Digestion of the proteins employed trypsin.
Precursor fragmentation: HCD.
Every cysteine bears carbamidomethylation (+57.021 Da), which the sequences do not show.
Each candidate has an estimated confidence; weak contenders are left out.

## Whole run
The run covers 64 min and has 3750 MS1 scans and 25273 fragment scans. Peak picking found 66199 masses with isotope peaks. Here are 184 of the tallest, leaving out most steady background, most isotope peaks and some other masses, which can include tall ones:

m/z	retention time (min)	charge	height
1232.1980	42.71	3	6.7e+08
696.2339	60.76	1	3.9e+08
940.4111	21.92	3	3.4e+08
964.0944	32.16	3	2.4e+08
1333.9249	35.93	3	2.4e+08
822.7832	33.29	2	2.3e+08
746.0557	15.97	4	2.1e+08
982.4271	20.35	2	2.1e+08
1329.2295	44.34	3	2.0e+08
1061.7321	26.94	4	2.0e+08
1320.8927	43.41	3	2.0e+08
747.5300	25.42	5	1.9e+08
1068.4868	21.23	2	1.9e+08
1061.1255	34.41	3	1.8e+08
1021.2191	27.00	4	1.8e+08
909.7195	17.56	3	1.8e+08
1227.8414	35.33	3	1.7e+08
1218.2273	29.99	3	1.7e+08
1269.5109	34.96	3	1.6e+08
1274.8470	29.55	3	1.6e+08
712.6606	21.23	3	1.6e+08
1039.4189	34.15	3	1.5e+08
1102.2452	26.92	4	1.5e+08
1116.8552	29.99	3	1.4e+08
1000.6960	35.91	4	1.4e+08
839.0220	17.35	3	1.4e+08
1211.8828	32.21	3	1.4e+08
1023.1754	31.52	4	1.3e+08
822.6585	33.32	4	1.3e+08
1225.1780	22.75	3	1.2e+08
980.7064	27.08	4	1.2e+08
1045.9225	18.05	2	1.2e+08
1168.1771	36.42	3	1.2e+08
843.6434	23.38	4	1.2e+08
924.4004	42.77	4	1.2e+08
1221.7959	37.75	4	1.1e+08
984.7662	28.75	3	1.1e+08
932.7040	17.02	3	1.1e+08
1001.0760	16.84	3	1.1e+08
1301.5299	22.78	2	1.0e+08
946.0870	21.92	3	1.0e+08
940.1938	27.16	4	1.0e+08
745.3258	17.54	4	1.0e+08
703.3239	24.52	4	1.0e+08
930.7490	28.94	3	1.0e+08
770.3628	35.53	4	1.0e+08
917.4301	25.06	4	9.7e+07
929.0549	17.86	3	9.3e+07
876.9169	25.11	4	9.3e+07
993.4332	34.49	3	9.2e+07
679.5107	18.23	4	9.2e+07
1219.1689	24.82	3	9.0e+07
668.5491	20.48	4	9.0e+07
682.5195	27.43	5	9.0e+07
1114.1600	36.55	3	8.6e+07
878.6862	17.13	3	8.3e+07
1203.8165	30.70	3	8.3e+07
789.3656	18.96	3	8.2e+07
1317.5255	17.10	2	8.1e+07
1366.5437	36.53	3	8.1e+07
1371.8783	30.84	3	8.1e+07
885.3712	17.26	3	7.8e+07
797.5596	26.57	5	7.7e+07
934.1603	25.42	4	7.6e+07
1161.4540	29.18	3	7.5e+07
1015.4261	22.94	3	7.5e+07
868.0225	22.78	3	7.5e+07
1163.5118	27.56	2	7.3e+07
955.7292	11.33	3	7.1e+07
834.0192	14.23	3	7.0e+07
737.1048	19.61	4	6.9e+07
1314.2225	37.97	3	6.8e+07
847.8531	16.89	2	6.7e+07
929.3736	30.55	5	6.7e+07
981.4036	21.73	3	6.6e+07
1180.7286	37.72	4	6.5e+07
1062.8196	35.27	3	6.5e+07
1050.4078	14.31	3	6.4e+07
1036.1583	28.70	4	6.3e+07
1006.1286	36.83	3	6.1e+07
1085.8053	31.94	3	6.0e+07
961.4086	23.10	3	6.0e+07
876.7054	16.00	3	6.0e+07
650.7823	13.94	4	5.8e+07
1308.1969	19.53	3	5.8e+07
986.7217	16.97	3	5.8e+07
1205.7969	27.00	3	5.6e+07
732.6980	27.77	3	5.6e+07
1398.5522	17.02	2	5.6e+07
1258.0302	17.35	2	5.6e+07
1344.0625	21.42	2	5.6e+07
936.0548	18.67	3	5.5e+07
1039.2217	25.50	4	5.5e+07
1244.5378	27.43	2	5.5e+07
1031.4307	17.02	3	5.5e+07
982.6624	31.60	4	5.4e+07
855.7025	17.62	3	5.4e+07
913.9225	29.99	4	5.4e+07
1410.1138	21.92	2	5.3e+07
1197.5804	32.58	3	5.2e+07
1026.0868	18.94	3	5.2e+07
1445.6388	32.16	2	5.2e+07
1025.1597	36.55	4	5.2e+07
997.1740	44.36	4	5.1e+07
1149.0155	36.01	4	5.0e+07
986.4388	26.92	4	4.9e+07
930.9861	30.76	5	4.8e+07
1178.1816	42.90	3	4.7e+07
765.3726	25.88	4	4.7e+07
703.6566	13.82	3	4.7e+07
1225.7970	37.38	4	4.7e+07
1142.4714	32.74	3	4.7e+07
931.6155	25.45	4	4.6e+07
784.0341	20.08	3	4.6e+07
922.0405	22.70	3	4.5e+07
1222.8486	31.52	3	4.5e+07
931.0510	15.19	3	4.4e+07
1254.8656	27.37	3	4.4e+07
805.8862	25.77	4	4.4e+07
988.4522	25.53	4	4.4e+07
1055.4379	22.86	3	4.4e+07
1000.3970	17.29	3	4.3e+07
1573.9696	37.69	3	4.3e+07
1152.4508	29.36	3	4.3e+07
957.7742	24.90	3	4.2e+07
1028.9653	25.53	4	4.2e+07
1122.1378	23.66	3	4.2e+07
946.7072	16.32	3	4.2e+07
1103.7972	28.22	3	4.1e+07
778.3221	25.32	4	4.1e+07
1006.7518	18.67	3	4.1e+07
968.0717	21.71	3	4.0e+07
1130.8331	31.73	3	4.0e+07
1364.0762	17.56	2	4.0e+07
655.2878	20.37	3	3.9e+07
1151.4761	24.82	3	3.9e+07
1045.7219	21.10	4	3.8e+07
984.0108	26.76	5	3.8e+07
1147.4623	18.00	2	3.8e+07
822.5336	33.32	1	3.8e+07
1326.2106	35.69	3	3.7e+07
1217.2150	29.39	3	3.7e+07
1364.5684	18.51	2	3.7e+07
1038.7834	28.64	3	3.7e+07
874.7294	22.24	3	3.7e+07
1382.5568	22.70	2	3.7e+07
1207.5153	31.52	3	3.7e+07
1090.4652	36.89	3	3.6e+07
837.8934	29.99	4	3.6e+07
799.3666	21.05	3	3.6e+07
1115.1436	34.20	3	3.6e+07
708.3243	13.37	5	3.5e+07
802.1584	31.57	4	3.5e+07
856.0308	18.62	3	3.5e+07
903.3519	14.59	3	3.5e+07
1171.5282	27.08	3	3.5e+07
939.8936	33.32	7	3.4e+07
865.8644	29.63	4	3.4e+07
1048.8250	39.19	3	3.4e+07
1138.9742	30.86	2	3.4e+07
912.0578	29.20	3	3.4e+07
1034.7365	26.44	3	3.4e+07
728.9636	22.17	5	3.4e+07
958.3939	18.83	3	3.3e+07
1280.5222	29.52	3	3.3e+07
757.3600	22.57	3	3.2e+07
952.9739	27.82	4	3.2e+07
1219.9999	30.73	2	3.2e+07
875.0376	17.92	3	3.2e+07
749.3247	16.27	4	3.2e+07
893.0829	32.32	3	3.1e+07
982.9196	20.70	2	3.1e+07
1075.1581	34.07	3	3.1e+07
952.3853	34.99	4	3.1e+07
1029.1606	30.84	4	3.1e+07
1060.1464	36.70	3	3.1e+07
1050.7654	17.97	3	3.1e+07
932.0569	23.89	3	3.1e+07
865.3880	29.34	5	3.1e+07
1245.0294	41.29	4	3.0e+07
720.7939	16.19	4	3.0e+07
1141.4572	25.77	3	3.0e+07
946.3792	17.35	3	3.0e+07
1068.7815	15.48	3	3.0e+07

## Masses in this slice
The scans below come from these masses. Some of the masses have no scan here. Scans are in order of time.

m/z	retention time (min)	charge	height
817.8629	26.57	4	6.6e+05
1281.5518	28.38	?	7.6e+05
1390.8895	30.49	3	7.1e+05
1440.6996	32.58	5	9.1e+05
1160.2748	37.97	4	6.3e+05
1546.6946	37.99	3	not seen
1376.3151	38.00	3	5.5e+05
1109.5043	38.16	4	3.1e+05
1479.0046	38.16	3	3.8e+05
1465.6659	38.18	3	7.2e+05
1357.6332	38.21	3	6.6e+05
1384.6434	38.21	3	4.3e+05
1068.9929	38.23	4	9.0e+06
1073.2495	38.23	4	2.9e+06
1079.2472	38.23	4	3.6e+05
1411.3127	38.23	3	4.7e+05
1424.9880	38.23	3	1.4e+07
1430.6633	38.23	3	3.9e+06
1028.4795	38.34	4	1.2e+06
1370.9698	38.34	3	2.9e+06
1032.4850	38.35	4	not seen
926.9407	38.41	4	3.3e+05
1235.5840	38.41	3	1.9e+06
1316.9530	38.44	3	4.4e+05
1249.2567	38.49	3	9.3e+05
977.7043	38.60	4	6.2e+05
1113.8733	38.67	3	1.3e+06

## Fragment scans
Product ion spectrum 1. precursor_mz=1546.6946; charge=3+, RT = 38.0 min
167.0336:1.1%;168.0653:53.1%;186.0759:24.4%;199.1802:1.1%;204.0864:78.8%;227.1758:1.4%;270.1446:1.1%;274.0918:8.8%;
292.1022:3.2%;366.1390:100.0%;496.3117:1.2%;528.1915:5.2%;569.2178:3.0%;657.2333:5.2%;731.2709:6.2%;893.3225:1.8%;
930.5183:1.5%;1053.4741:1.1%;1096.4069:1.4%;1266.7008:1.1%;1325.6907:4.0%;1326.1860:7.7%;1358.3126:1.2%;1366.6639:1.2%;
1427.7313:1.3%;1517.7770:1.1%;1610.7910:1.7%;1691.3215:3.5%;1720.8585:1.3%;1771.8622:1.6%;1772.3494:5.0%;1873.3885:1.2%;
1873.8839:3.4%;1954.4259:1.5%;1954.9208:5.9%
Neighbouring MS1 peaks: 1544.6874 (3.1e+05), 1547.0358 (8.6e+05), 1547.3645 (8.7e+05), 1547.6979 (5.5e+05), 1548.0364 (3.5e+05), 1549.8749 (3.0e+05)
ID: no peptide assigned

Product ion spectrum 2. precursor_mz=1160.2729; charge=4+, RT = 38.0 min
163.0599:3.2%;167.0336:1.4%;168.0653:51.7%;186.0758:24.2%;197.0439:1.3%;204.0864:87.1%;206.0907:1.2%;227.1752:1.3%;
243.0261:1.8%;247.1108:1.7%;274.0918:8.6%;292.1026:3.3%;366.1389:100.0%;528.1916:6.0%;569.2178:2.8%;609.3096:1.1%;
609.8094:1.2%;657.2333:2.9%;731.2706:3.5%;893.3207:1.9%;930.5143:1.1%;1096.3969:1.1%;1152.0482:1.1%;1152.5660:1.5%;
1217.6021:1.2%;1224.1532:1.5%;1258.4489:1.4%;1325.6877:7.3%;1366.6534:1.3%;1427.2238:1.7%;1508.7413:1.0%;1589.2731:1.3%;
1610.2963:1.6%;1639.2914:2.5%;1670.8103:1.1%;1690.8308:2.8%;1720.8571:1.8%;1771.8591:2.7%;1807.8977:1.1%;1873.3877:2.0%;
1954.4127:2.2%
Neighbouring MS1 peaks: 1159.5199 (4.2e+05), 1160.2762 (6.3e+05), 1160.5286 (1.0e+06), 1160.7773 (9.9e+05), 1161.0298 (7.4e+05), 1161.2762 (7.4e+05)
ID: no peptide assigned

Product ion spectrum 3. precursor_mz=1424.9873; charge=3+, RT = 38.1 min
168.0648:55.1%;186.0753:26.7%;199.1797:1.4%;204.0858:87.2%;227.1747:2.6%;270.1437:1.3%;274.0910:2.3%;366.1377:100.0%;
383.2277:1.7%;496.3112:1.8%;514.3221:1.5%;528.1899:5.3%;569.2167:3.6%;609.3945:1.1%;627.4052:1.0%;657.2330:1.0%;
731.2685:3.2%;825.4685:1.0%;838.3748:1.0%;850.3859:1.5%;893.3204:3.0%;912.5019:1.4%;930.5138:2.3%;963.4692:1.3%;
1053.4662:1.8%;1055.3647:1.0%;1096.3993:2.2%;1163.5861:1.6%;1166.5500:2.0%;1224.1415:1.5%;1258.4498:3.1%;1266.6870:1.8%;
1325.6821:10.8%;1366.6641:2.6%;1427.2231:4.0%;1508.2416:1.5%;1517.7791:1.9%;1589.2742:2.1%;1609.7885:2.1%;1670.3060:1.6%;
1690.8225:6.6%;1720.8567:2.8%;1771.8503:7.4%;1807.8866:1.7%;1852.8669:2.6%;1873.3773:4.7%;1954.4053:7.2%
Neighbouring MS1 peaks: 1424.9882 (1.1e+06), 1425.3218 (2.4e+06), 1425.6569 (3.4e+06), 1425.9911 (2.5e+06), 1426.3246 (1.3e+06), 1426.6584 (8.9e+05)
ID: LLISSLSESPASVSILSQADN(HexNAc5Hex5)TSK
P(correct): 90%
Could also be: none
Marked peaks: y(8) at 850.3859, y(9) at 963.4692, y(11) at 1163.5861, y(15) at 1517.7791, b(2) at 227.1747, b(5) at 514.3221, b(6) at 627.4052, b(9) at 930.5138, b(5)-H2O at 496.3112, b(6)-H2O at 609.3945, b(8)-H2O at 825.4685, b(9)-H2O at 912.5019, b(13)-H2O at 1266.6870, a(2) at 199.1797, HexNAc-2H2O oxonium at 168.0648, HexNAc-H2O oxonium at 186.0753, HexNAc oxonium at 204.0858, HexHexNAc oxonium at 366.1377, Hex2HexNAc oxonium at 528.1899, Y0 2+ at 1224.1415, Y1 2+ at 1325.6821, Y2 2+ at 1427.2231, Y3 2+ at 1508.2416, Y4 2+ at 1589.2742, Y5 2+ at 1670.3060

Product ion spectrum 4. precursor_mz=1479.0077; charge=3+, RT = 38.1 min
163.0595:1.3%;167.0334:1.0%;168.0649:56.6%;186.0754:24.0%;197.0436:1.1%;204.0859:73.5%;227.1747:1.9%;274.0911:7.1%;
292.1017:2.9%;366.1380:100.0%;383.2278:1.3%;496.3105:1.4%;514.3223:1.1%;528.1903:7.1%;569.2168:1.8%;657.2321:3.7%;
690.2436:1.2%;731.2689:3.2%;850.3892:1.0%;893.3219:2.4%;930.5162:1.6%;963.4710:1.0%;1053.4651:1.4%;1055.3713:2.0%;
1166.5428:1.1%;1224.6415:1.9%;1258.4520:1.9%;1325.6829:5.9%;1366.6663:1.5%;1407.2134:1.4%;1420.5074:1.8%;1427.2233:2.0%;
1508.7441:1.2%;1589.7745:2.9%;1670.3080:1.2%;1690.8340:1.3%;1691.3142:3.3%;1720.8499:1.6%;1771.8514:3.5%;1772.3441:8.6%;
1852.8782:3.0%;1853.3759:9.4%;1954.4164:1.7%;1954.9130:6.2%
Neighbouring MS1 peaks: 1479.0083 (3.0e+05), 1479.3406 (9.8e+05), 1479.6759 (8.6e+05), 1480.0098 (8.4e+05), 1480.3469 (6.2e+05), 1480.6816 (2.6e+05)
ID: LLISSLSESPASVSILSQADNTSK plus an N-glycan near 1988 Da; its composition is open
P(correct): 90%
Could also be: none
Marked peaks: y(8) at 850.3892, y(9) at 963.4710, b(2) at 227.1747, b(5) at 514.3223, b(9) at 930.5162, b(5)-H2O at 496.3105, HexNAc-2H2O oxonium at 168.0649, HexNAc-H2O oxonium at 186.0754, HexNAc oxonium at 204.0859, HexHexNAc oxonium at 366.1380, Hex2HexNAc oxonium at 528.1903, Y1 2+ at 1325.6829, Y2 2+ at 1427.2233, Y5 2+ at 1670.3080

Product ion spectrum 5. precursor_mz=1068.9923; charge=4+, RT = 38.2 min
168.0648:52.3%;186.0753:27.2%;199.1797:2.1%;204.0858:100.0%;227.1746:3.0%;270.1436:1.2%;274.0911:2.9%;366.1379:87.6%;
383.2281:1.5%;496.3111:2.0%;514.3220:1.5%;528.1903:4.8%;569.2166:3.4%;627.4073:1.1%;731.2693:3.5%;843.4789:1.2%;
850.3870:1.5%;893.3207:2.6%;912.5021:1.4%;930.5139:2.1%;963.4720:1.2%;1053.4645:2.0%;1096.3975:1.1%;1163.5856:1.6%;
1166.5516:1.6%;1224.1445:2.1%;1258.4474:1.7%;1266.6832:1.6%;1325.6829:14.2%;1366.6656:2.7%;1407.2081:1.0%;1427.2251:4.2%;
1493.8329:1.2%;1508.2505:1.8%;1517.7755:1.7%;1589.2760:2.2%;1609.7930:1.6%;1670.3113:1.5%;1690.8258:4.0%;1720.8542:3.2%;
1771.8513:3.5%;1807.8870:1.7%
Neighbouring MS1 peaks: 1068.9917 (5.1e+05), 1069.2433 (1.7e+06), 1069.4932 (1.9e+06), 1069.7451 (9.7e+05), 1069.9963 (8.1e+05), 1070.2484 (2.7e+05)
ID: LLISSLSESPASVSILSQADN(HexNAc5Hex5)TSK
P(correct): 90%
Could also be: none
Marked peaks: y(8) at 850.3870, y(9) at 963.4720, y(11) at 1163.5856, y(15) at 1517.7755, b(2) at 227.1746, b(5) at 514.3220, b(6) at 627.4073, b(8) at 843.4789, b(9) at 930.5139, b(5)-H2O at 496.3111, b(9)-H2O at 912.5021, b(13)-H2O at 1266.6832, a(2) at 199.1797, HexNAc-2H2O oxonium at 168.0648, HexNAc-H2O oxonium at 186.0753, HexNAc oxonium at 204.0858, HexHexNAc oxonium at 366.1379, Hex2HexNAc oxonium at 528.1903, Y0 2+ at 1224.1445, Y1 2+ at 1325.6829, Y2 2+ at 1427.2251, Y3 2+ at 1508.2505, Y4 2+ at 1589.2760, Y5 2+ at 1670.3113

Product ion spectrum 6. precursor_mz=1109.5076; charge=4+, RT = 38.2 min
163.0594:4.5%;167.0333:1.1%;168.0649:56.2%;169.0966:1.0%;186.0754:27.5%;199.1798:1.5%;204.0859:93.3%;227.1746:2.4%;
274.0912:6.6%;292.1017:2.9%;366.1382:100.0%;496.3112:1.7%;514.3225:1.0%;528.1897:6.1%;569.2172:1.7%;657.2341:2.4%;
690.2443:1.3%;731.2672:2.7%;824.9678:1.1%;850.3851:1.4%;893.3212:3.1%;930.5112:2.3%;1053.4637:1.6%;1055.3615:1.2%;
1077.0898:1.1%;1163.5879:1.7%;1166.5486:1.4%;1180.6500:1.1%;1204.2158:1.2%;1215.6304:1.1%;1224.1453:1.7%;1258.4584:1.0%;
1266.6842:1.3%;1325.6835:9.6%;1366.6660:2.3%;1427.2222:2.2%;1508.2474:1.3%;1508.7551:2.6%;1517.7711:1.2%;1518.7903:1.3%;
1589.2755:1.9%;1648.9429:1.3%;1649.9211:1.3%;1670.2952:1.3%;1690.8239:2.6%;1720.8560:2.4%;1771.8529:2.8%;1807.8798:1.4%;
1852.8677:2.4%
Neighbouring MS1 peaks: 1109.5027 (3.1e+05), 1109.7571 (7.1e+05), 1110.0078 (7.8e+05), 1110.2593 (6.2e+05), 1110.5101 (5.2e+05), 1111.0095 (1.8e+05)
ID: LLISSLSESPASVSILSQADNTSK with an N-glycan of about 1988 Da, composition not settled
P(correct): 90%
Could also be: none
Marked peaks: y(8) at 850.3851, y(11) at 1163.5879, y(15) at 1517.7711, b(2) at 227.1746, b(5) at 514.3225, b(9) at 930.5112, b(5)-H2O at 496.3112, b(13)-H2O at 1266.6842, a(2) at 199.1798, HexNAc-2H2O oxonium at 168.0649, HexNAc-H2O oxonium at 186.0754, HexNAc oxonium at 204.0859, HexHexNAc oxonium at 366.1382, Hex2HexNAc oxonium at 528.1897, Y0 2+ at 1224.1453, Y1 2+ at 1325.6835, Y2 2+ at 1427.2222, Y3 2+ at 1508.2474, Y4 2+ at 1589.2755, Y5 2+ at 1670.2952, internal PA at 169.0966, Y3 2+ 13C at 1508.7551

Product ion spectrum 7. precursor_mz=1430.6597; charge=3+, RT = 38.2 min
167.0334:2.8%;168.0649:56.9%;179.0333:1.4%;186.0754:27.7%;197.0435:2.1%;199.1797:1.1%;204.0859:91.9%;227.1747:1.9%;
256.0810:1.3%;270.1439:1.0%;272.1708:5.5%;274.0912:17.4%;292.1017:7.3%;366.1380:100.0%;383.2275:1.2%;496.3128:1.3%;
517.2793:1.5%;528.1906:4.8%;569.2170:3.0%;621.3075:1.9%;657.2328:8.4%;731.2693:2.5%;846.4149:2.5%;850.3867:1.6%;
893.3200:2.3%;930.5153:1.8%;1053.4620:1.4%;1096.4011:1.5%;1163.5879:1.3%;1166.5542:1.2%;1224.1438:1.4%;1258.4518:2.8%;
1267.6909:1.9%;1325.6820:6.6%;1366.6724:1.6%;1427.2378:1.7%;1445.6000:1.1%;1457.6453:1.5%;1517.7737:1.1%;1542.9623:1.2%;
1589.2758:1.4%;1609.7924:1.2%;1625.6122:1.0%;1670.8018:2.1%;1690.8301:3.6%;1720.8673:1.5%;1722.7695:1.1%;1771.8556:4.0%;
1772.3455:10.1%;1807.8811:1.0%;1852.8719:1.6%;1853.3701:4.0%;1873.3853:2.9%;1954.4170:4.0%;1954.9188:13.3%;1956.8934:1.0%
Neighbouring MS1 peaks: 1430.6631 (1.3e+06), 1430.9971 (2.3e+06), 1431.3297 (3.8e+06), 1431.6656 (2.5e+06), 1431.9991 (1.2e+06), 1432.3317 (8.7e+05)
ID: no reliable match

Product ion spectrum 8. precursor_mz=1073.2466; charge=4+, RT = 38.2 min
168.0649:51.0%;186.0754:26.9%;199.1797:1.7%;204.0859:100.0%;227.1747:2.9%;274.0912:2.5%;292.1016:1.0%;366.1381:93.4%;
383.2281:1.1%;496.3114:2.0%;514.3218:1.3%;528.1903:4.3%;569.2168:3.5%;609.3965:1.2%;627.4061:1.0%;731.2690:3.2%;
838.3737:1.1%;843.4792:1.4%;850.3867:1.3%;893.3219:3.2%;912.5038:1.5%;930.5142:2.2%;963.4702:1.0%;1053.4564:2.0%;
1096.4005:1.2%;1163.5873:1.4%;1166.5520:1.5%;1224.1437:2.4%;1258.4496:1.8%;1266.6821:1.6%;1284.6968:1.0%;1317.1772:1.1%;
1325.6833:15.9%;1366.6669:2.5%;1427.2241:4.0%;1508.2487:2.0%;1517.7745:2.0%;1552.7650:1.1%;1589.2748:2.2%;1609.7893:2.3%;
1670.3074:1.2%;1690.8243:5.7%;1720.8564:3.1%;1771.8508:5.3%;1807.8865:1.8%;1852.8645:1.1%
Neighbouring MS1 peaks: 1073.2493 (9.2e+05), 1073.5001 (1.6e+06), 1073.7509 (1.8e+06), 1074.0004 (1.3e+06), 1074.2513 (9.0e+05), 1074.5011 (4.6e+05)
ID: LLISSLSESPASVSILSQADNTSK, glycosylated (about 1841 Da of glycan, composition uncertain), taking the precursor as the M+2 isotope peak
P(correct): 90%
Could also be: none
Marked peaks: y(8) at 850.3867, y(9) at 963.4702, y(11) at 1163.5873, y(15) at 1517.7745, b(2) at 227.1747, b(5) at 514.3218, b(6) at 627.4061, b(8) at 843.4792, b(9) at 930.5142, b(13) at 1284.6968, b(5)-H2O at 496.3114, b(6)-H2O at 609.3965, b(9)-H2O at 912.5038, b(13)-H2O at 1266.6821, a(2) at 199.1797, HexNAc-2H2O oxonium at 168.0649, HexNAc-H2O oxonium at 186.0754, HexNAc oxonium at 204.0859, NeuAc-H2O oxonium at 274.0912, NeuAc oxonium at 292.1016, HexHexNAc oxonium at 366.1381, Hex2HexNAc oxonium at 528.1903, Y0 2+ at 1224.1437, Y1 2+ at 1325.6833, Y2 2+ at 1427.2241, Y3 2+ at 1508.2487, Y4 2+ at 1589.2748, Y5 2+ at 1670.3074

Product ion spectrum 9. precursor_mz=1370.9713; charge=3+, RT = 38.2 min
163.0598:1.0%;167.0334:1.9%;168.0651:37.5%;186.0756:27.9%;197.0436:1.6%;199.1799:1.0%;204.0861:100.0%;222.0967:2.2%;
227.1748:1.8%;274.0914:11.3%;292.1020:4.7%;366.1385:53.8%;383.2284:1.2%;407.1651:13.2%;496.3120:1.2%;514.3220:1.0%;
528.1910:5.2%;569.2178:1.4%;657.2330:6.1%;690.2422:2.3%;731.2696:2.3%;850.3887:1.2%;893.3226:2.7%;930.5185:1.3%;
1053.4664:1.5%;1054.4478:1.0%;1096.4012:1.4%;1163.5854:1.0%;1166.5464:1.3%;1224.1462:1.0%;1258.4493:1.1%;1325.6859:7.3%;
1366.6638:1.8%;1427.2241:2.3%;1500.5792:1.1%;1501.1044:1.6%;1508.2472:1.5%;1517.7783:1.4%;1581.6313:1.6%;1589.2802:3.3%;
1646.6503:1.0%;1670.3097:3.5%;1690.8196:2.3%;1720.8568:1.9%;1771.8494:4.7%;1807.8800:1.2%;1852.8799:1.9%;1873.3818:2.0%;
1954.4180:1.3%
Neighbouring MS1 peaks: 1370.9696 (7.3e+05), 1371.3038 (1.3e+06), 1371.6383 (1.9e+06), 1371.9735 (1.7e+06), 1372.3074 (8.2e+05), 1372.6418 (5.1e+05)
ID: LLISSLSESPASVSILSQADNTSK, glycosylated (about 1664 Da of glycan, composition uncertain)
P(correct): 90%
Could also be: none
Marked peaks: y(8) at 850.3887, y(11) at 1163.5854, y(15) at 1517.7783, b(2) at 227.1748, b(5) at 514.3220, b(9) at 930.5185, b(5)-H2O at 496.3120, a(2) at 199.1799, HexNAc-2H2O oxonium at 168.0651, HexNAc-H2O oxonium at 186.0756, HexNAc oxonium at 204.0861, HexHexNAc oxonium at 366.1385, Hex2HexNAc oxonium at 528.1910, Y0 2+ at 1224.1462, Y1 2+ at 1325.6859, Y2 2+ at 1427.2241, Y3 2+ at 1508.2472, Y4 2+ at 1589.2802, Y5 2+ at 1670.3097

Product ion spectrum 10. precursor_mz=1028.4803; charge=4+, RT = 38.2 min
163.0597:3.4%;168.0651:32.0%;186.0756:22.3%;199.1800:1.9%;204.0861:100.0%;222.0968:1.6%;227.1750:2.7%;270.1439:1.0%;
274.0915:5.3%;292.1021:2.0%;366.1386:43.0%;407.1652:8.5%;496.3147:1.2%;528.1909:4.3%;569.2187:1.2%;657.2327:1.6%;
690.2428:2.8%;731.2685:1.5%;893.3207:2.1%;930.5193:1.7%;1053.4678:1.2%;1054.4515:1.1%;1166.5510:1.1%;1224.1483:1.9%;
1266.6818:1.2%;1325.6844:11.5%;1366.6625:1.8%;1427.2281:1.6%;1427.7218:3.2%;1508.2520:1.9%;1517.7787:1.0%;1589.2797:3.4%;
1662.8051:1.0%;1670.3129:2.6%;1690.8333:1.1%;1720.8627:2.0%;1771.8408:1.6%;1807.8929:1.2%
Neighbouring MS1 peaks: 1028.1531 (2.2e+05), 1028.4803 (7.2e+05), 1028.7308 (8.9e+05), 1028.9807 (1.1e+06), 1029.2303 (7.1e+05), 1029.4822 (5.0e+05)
ID: unidentified

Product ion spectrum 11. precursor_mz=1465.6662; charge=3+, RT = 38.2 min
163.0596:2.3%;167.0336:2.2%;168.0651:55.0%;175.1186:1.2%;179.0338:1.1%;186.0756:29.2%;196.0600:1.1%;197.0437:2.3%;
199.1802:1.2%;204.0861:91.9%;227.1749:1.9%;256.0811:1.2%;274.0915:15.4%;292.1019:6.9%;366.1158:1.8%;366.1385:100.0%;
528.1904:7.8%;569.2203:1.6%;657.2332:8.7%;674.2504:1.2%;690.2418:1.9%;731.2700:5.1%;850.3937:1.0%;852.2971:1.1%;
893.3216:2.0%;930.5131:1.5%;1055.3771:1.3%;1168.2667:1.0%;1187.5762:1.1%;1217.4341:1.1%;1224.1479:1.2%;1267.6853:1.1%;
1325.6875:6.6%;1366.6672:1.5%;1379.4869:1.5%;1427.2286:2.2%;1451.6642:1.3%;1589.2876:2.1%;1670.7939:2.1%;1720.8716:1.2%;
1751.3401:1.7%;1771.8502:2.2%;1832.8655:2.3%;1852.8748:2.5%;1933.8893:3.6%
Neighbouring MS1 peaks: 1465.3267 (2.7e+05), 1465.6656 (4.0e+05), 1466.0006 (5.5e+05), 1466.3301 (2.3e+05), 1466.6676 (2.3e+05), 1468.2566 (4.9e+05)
ID: no peptide assigned

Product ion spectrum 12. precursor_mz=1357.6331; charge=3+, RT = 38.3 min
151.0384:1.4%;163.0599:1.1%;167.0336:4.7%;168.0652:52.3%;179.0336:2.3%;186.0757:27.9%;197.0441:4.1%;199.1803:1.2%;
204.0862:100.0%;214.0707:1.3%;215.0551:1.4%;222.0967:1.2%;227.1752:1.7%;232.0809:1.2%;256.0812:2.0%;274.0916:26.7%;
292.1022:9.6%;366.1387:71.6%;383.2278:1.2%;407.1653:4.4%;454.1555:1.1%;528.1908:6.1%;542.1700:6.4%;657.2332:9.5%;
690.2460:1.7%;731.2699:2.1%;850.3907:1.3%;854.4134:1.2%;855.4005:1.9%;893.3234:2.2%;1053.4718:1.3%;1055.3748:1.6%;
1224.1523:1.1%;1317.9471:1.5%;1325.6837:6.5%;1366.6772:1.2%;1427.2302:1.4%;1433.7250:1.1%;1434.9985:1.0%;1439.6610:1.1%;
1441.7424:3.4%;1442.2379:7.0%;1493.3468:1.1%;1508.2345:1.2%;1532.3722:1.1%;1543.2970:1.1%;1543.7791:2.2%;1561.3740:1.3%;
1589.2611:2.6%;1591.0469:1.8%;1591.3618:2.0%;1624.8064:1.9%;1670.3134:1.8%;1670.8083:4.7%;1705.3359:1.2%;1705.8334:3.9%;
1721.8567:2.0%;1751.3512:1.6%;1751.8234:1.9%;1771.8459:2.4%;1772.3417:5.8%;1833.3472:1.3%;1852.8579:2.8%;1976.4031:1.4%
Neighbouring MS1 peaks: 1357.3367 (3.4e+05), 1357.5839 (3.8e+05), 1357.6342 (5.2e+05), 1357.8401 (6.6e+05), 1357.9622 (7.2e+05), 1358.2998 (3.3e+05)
ID: no confident match

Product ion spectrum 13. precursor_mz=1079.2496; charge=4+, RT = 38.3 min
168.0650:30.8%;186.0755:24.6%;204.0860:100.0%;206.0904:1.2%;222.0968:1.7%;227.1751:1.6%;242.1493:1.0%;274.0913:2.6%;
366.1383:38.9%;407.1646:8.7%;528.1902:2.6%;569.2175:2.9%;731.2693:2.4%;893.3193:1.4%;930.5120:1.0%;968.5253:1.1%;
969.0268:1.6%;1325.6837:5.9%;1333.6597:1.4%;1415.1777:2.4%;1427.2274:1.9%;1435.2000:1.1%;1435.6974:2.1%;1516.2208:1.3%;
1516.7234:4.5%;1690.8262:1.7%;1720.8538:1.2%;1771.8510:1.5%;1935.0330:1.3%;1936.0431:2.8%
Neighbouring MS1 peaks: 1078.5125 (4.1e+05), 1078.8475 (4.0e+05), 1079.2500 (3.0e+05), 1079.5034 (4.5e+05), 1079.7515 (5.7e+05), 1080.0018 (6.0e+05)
ID: none found

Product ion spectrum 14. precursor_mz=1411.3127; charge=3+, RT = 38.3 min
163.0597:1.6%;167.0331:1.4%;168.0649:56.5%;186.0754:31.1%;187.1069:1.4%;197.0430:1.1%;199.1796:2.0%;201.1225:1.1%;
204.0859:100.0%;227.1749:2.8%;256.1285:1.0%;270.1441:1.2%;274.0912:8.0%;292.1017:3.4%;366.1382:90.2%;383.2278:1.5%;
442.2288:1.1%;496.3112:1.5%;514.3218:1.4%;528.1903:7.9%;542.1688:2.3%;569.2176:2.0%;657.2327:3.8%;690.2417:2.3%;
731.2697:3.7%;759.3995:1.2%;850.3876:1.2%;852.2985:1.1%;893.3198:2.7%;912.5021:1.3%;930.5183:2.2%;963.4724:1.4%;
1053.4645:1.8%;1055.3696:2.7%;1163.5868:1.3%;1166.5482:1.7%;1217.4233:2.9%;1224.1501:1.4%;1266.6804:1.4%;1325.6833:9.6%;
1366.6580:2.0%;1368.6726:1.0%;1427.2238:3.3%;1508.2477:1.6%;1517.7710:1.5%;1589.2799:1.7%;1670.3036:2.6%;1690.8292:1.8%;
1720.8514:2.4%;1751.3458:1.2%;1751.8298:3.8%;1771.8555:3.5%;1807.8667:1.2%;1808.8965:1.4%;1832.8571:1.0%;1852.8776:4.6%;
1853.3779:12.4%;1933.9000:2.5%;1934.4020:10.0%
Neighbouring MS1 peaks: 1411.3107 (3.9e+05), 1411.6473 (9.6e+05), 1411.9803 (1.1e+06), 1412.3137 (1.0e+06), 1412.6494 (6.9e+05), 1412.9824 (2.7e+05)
ID: LLISSLSESPASVSILSQADNTSK plus an N-glycan near 1785 Da; its composition is open
P(correct): 90%
Could also be: none
Marked peaks: y(8) at 850.3876, y(9) at 963.4724, y(11) at 1163.5868, y(15) at 1517.7710, y(15) 2+ at 759.3995, b(2) at 227.1749, b(5) at 514.3218, b(9) at 930.5183, b(5)-H2O at 496.3112, b(9)-H2O at 912.5021, b(13)-H2O at 1266.6804, a(2) at 199.1796, HexNAc-2H2O oxonium at 168.0649, HexNAc-H2O oxonium at 186.0754, HexNAc oxonium at 204.0859, HexHexNAc oxonium at 366.1382, Hex2HexNAc oxonium at 528.1903, Y0 2+ at 1224.1501, Y1 2+ at 1325.6833, Y2 2+ at 1427.2238, Y3 2+ at 1508.2477, Y4 2+ at 1589.2799, Y5 2+ at 1670.3036, internal SV at 187.1069, internal IS at 201.1225, internal SPA at 256.1285, internal PASVS at 442.2288

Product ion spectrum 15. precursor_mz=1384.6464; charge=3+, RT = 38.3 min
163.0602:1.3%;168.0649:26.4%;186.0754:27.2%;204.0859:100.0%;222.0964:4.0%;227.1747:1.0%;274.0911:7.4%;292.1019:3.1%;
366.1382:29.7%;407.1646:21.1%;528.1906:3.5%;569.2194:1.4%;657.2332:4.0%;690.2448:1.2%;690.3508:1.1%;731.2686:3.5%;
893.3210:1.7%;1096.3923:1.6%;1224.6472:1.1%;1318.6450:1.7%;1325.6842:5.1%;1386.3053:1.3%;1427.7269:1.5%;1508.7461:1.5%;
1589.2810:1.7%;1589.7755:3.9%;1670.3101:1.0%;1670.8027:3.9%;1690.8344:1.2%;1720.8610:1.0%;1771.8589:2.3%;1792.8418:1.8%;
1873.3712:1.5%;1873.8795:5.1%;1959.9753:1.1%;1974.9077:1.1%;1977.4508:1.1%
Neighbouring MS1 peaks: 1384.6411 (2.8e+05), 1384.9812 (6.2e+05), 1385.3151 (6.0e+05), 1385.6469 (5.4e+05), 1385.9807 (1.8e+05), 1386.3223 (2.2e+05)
ID: none found

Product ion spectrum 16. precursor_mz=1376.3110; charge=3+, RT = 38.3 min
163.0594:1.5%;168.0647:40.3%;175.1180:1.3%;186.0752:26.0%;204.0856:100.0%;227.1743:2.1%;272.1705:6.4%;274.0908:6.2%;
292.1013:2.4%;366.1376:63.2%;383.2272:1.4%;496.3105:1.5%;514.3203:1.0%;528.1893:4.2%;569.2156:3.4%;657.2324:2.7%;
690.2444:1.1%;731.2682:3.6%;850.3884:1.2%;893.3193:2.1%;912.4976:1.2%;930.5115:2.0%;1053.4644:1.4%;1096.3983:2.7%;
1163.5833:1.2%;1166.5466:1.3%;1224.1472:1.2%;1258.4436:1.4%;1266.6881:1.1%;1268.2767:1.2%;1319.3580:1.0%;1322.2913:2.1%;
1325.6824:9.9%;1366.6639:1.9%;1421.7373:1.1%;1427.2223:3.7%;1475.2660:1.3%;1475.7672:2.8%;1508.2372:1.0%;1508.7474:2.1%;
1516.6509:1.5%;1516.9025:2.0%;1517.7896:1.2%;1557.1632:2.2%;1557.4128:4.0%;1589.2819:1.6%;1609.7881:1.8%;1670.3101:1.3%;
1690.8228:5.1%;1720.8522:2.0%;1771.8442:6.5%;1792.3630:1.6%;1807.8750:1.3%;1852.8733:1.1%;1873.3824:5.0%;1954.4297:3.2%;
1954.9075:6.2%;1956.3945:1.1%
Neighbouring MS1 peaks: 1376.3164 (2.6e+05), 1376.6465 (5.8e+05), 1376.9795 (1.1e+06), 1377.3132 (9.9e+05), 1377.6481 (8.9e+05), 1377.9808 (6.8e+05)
ID: LLISSLSESPASVSILSQADNTSK with an N-glycan of about 1679 Da, composition not settled, taking the precursor as the M+1 isotope peak
P(correct): 90%
Could also be: none
Marked peaks: y(8) at 850.3884, y(11) at 1163.5833, y(15) at 1517.7896, b(2) at 227.1743, b(5) at 514.3203, b(9) at 930.5115, b(5)-H2O at 496.3105, b(9)-H2O at 912.4976, b(13)-H2O at 1266.6881, HexNAc-2H2O oxonium at 168.0647, HexNAc-H2O oxonium at 186.0752, HexNAc oxonium at 204.0856, NeuAc-H2O oxonium at 274.0908, NeuAc oxonium at 292.1013, HexHexNAc oxonium at 366.1376, Hex2HexNAc oxonium at 528.1893, HexHexNAcNeuAc oxonium at 657.2324, Y0 2+ at 1224.1472, Y1 2+ at 1325.6824, Y2 2+ at 1427.2223, Y3 2+ at 1508.2372, Y4 2+ at 1589.2819, Y5 2+ at 1670.3101, Y3 2+ 13C at 1508.7474

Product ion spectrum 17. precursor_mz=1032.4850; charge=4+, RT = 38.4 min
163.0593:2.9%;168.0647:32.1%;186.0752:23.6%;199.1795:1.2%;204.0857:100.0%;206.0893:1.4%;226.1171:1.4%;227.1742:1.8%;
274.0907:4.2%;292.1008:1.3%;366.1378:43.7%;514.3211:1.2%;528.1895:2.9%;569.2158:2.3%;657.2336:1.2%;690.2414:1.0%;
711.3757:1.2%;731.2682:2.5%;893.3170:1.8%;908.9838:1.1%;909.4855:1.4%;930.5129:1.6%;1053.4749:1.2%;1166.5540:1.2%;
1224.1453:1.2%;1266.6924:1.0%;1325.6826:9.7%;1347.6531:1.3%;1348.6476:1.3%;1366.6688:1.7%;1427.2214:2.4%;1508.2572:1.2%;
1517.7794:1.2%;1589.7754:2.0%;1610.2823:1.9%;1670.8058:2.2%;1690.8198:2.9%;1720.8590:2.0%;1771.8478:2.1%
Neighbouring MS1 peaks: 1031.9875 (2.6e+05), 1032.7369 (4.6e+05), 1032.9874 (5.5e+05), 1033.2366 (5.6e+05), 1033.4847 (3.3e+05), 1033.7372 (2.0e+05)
ID: not identified

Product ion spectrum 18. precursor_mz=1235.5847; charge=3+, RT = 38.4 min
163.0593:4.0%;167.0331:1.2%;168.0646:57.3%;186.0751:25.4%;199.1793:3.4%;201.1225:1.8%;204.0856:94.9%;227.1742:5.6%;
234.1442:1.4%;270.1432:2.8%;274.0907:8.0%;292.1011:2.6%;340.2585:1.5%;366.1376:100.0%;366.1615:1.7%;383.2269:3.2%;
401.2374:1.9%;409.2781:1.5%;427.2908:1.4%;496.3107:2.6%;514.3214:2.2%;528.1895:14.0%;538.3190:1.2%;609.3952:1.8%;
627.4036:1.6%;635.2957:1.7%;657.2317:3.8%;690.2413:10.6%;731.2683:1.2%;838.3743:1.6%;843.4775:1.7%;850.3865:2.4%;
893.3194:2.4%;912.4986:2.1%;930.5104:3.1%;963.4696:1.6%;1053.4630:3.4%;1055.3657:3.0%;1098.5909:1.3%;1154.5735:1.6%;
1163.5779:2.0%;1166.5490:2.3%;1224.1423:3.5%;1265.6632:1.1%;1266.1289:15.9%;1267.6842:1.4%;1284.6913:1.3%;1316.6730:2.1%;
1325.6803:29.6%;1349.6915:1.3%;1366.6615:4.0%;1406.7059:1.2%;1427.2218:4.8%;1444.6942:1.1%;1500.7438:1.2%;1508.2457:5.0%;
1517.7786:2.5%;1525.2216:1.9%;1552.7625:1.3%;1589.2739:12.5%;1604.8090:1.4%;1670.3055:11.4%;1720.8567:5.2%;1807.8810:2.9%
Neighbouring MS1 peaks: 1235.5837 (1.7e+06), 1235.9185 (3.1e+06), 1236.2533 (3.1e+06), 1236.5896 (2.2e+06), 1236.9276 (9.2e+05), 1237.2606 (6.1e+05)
ID: LLISSLSESPASVSILSQADNTSK carrying about 1257 Da of N-glycan of unsettled composition
P(correct): 90%
Could also be: none
Marked peaks: y(2) at 234.1442, y(6) at 635.2957, y(8) at 850.3865, y(9) at 963.4696, y(11) at 1163.5779, y(13) at 1349.6915, y(15) at 1517.7786, y(16) at 1604.8090, b(2) at 227.1742, b(3) at 340.2585, b(4) at 427.2908, b(5) at 514.3214, b(6) at 627.4036, b(8) at 843.4775, b(9) at 930.5104, b(11) at 1098.5909, b(13) at 1284.6913, y(15)-NH3 at 1500.7438, b(4)-H2O at 409.2781, b(5)-H2O at 496.3107, b(6)-H2O at 609.3952, b(9)-H2O at 912.4986, a(2) at 199.1793, HexNAc-2H2O oxonium at 168.0646, HexNAc-H2O oxonium at 186.0751, HexNAc oxonium at 204.0856, HexHexNAc oxonium at 366.1376, Hex2HexNAc oxonium at 528.1895, Y0 2+ at 1224.1423, Y1 2+ at 1325.6803, Y2 2+ at 1427.2218, Y3 2+ at 1508.2457, Y4 2+ at 1589.2739, Y5 2+ at 1670.3055, internal IS at 201.1225, internal LISS at 401.2374

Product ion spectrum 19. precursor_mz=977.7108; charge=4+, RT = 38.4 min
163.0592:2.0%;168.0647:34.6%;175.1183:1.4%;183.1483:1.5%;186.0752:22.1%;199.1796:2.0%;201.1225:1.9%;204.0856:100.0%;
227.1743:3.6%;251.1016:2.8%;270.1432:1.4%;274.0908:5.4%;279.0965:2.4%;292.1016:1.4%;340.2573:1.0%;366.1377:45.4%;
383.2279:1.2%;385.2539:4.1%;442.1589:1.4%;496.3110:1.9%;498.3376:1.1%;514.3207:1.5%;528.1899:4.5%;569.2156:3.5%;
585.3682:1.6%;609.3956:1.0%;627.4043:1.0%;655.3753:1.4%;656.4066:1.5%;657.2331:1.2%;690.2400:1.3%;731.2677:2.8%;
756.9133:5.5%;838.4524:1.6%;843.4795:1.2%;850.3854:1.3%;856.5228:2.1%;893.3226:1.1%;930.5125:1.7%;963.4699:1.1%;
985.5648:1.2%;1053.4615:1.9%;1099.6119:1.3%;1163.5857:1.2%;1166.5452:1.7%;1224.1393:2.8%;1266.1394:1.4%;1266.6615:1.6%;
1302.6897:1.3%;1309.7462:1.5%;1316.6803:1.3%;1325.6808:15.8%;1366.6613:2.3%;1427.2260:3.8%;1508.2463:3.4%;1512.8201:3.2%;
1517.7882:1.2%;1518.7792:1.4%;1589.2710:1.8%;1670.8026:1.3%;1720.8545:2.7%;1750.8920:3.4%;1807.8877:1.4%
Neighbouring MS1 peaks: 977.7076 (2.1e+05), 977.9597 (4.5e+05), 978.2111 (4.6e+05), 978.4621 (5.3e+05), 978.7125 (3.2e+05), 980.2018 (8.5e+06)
ID: LLISSLSESPASVSILSQADNTSK with an N-glycan of about 1461 Da, composition not settled
P(correct): 90%
Could also be: none
Marked peaks: y(8) at 850.3854, y(9) at 963.4699, y(11) at 1163.5857, b(2) at 227.1743, b(3) at 340.2573, b(5) at 514.3207, b(6) at 627.4043, b(8) at 843.4795, b(9) at 930.5125, b(5)-H2O at 496.3110, b(6)-H2O at 609.3956, a(2) at 199.1796, HexNAc-2H2O oxonium at 168.0647, HexNAc-H2O oxonium at 186.0752, HexNAc oxonium at 204.0856, HexHexNAc oxonium at 366.1377, Hex2HexNAc oxonium at 528.1899, Y0 2+ at 1224.1393, Y1 2+ at 1325.6808, Y2 2+ at 1427.2260, Y3 2+ at 1508.2463, Y4 2+ at 1589.2710, internal IS at 201.1225

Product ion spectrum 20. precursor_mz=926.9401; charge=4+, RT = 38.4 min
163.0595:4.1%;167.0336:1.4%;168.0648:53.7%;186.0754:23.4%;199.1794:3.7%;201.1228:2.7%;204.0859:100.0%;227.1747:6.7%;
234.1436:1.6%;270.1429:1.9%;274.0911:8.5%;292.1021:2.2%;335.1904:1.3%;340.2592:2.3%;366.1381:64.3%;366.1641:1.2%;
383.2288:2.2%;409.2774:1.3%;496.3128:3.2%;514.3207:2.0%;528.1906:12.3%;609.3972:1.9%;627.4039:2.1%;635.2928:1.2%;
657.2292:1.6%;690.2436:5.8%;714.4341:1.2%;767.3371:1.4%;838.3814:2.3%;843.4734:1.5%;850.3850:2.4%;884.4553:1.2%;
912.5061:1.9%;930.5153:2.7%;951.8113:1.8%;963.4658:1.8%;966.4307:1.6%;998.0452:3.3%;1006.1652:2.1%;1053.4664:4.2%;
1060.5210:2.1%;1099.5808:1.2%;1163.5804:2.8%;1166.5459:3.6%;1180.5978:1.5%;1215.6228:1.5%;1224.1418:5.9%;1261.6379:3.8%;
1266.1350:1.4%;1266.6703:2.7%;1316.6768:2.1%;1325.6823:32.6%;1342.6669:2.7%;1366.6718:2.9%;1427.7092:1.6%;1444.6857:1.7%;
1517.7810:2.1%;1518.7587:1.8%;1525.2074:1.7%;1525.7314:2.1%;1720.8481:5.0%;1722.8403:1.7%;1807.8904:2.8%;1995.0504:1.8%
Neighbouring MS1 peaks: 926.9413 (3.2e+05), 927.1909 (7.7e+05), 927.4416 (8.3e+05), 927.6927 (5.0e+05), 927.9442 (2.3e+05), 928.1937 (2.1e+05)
ID: LLISSLSESPASVSILSQADNTSK carrying about 1257 Da of N-glycan of unsettled composition
P(correct): 90%
Could also be: none
Marked peaks: y(2) at 234.1436, y(3) at 335.1904, y(6) at 635.2928, y(8) at 850.3850, y(9) at 963.4658, y(11) at 1163.5804, y(15) at 1517.7810, b(2) at 227.1747, b(3) at 340.2592, b(5) at 514.3207, b(6) at 627.4039, b(7) at 714.4341, b(8) at 843.4734, b(9) at 930.5153, b(4)-H2O at 409.2774, b(5)-H2O at 496.3128, b(6)-H2O at 609.3972, b(9)-H2O at 912.5061, b(13)-H2O at 1266.6703, a(2) at 199.1794, HexNAc-2H2O oxonium at 168.0648, HexNAc-H2O oxonium at 186.0754, HexNAc oxonium at 204.0859, HexHexNAc oxonium at 366.1381, Hex2HexNAc oxonium at 528.1906, Y2 3+ at 951.8113, Y0 2+ at 1224.1418, Y1 2+ at 1325.6823, internal IS at 201.1228

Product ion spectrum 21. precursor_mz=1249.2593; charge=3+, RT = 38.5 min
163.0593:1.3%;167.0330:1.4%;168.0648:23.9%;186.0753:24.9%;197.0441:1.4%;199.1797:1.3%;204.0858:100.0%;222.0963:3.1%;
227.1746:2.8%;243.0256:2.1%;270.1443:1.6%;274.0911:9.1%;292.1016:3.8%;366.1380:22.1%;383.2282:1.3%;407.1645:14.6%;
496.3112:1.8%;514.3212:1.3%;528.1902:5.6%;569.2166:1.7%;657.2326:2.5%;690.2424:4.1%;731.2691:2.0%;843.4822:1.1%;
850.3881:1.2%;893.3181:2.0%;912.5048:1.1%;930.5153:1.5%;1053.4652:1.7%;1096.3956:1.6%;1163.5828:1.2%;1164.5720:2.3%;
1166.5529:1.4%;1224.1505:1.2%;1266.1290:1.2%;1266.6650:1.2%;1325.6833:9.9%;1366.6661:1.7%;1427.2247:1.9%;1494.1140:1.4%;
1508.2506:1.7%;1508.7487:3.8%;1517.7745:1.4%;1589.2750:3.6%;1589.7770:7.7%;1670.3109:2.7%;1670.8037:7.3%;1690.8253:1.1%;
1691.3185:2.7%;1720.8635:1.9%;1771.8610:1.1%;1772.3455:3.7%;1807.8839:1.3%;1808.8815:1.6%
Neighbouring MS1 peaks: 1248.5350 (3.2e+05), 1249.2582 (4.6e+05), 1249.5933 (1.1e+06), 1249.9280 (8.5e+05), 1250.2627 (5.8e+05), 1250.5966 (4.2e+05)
ID: LLISSLSESPASVSILSQADNTSK carrying about 1298 Da of N-glycan of unsettled composition
P(correct): 90%
Could also be: none
Marked peaks: y(8) at 850.3881, y(11) at 1163.5828, y(15) at 1517.7745, b(2) at 227.1746, b(5) at 514.3212, b(8) at 843.4822, b(9) at 930.5153, b(5)-H2O at 496.3112, b(9)-H2O at 912.5048, a(2) at 199.1797, HexNAc-2H2O oxonium at 168.0648, HexNAc-H2O oxonium at 186.0753, HexNAc oxonium at 204.0858, HexHexNAc oxonium at 366.1380, Hex2HexNAc oxonium at 528.1902, Y0 2+ at 1224.1505, Y1 2+ at 1325.6833, Y2 2+ at 1427.2247, Y3 2+ at 1508.2506, Y4 2+ at 1589.2750, Y5 2+ at 1670.3109, Y3 2+ 13C at 1508.7487, Y4 2+ 13C at 1589.7770, Y5 2+ 13C at 1670.8037

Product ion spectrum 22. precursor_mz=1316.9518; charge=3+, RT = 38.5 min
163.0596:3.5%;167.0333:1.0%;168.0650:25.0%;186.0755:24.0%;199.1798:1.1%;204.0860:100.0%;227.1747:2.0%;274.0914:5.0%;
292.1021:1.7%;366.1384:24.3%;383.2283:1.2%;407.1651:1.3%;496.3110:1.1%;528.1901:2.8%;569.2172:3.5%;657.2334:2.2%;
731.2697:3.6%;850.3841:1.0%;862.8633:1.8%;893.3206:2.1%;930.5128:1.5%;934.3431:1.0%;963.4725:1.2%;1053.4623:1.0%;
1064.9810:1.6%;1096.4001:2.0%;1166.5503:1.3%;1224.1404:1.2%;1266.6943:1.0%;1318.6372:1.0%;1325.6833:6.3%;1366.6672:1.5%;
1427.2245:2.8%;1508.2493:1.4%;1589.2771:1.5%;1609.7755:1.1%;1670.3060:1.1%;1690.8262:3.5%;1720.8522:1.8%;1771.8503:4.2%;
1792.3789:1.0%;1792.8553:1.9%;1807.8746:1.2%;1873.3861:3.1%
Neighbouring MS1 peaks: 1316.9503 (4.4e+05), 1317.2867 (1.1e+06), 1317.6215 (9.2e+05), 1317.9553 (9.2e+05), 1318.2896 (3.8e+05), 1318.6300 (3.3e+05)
ID: none found

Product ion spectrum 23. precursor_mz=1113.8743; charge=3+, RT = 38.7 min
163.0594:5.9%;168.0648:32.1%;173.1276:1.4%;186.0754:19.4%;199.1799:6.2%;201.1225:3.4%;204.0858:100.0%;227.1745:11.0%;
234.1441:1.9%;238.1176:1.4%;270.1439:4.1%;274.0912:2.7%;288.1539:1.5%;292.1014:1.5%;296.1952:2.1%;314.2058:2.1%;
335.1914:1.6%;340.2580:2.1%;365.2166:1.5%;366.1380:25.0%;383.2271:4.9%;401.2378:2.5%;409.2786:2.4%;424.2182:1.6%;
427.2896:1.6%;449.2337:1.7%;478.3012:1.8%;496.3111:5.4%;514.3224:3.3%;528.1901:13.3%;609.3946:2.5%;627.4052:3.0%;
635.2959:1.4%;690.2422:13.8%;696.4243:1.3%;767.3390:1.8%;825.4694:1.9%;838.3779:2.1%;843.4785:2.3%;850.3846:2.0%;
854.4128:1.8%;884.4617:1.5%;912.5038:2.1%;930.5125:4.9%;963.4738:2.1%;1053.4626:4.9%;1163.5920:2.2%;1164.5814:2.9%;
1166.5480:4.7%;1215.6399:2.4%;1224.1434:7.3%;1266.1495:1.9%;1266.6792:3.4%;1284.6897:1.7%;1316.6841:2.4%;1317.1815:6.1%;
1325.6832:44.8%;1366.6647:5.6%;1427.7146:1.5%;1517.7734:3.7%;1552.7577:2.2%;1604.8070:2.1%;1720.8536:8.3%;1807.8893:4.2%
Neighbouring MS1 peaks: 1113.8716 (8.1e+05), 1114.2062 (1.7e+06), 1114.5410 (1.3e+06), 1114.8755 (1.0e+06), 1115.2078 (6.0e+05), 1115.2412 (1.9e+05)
ID: LLISSLSESPASVSILSQADNTSK plus an N-glycan near 892 Da; its composition is open
P(correct): 90%
Could also be: none
Marked peaks: y(2) at 234.1441, y(3) at 335.1914, y(4) at 449.2337, y(6) at 635.2959, y(8) at 850.3846, y(9) at 963.4738, y(11) at 1163.5920, y(15) at 1517.7734, y(16) at 1604.8070, b(2) at 227.1745, b(3) at 340.2580, b(4) at 427.2896, b(5) at 514.3224, b(6) at 627.4052, b(8) at 843.4785, b(9) at 930.5125, b(13) at 1284.6897, b(4)-H2O at 409.2786, b(5)-H2O at 496.3111, b(6)-H2O at 609.3946, b(7)-H2O at 696.4243, b(8)-H2O at 825.4694, b(9)-H2O at 912.5038, b(13)-H2O at 1266.6792, a(2) at 199.1799, HexNAc-2H2O oxonium at 168.0648, HexNAc-H2O oxonium at 186.0754, HexNAc oxonium at 204.0858, HexHexNAc oxonium at 366.1380, Hex2HexNAc oxonium at 528.1901, Y0 2+ at 1224.1434, Y1 2+ at 1325.6832, internal IS-CO at 173.1276, internal IS at 201.1225, internal ISS-H2O at 270.1439, internal ISS at 288.1539, internal LIS-H2O at 296.1952, internal LIS at 314.2058, internal LISS at 401.2378

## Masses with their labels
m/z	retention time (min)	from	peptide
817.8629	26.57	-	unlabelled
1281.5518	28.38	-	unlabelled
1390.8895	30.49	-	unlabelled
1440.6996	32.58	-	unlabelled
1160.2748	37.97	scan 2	unlabelled
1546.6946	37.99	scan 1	unlabelled
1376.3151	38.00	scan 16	LLISSLSESPASVSILSQADNTSK with an N-glycan of about 1679 Da, composition not settled, taking the precursor as the M+1 isotope peak
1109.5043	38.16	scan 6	LLISSLSESPASVSILSQADNTSK carrying about 1988 Da of N-glycan of unsettled composition
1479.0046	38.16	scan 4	LLISSLSESPASVSILSQADNTSK carrying about 1988 Da of N-glycan of unsettled composition
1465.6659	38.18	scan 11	unlabelled
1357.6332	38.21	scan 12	unlabelled
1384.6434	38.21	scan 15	unlabelled
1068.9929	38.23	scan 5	LLISSLSESPASVSILSQADN(HexNAc5Hex5)TSK
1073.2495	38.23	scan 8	LLISSLSESPASVSILSQADNTSK, glycosylated (about 1841 Da of glycan, composition uncertain), taking the precursor as the M+2 isotope peak
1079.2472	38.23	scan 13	unlabelled
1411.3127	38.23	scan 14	LLISSLSESPASVSILSQADNTSK carrying about 1785 Da of N-glycan of unsettled composition
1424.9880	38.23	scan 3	LLISSLSESPASVSILSQADN(HexNAc5Hex5)TSK
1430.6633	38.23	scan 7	unlabelled
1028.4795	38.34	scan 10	unlabelled
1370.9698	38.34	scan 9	LLISSLSESPASVSILSQADNTSK plus an N-glycan near 1664 Da; its composition is open
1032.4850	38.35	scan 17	unlabelled
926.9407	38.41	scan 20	LLISSLSESPASVSILSQADNTSK, glycosylated (about 1257 Da of glycan, composition uncertain)
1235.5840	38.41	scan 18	LLISSLSESPASVSILSQADNTSK with an N-glycan of about 1257 Da, composition not settled
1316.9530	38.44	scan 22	unlabelled
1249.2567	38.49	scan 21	LLISSLSESPASVSILSQADNTSK carrying about 1298 Da of N-glycan of unsettled composition
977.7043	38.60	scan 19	LLISSLSESPASVSILSQADNTSK carrying about 1461 Da of N-glycan of unsettled composition
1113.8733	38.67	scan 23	LLISSLSESPASVSILSQADNTSK with an N-glycan of about 892 Da, composition not settled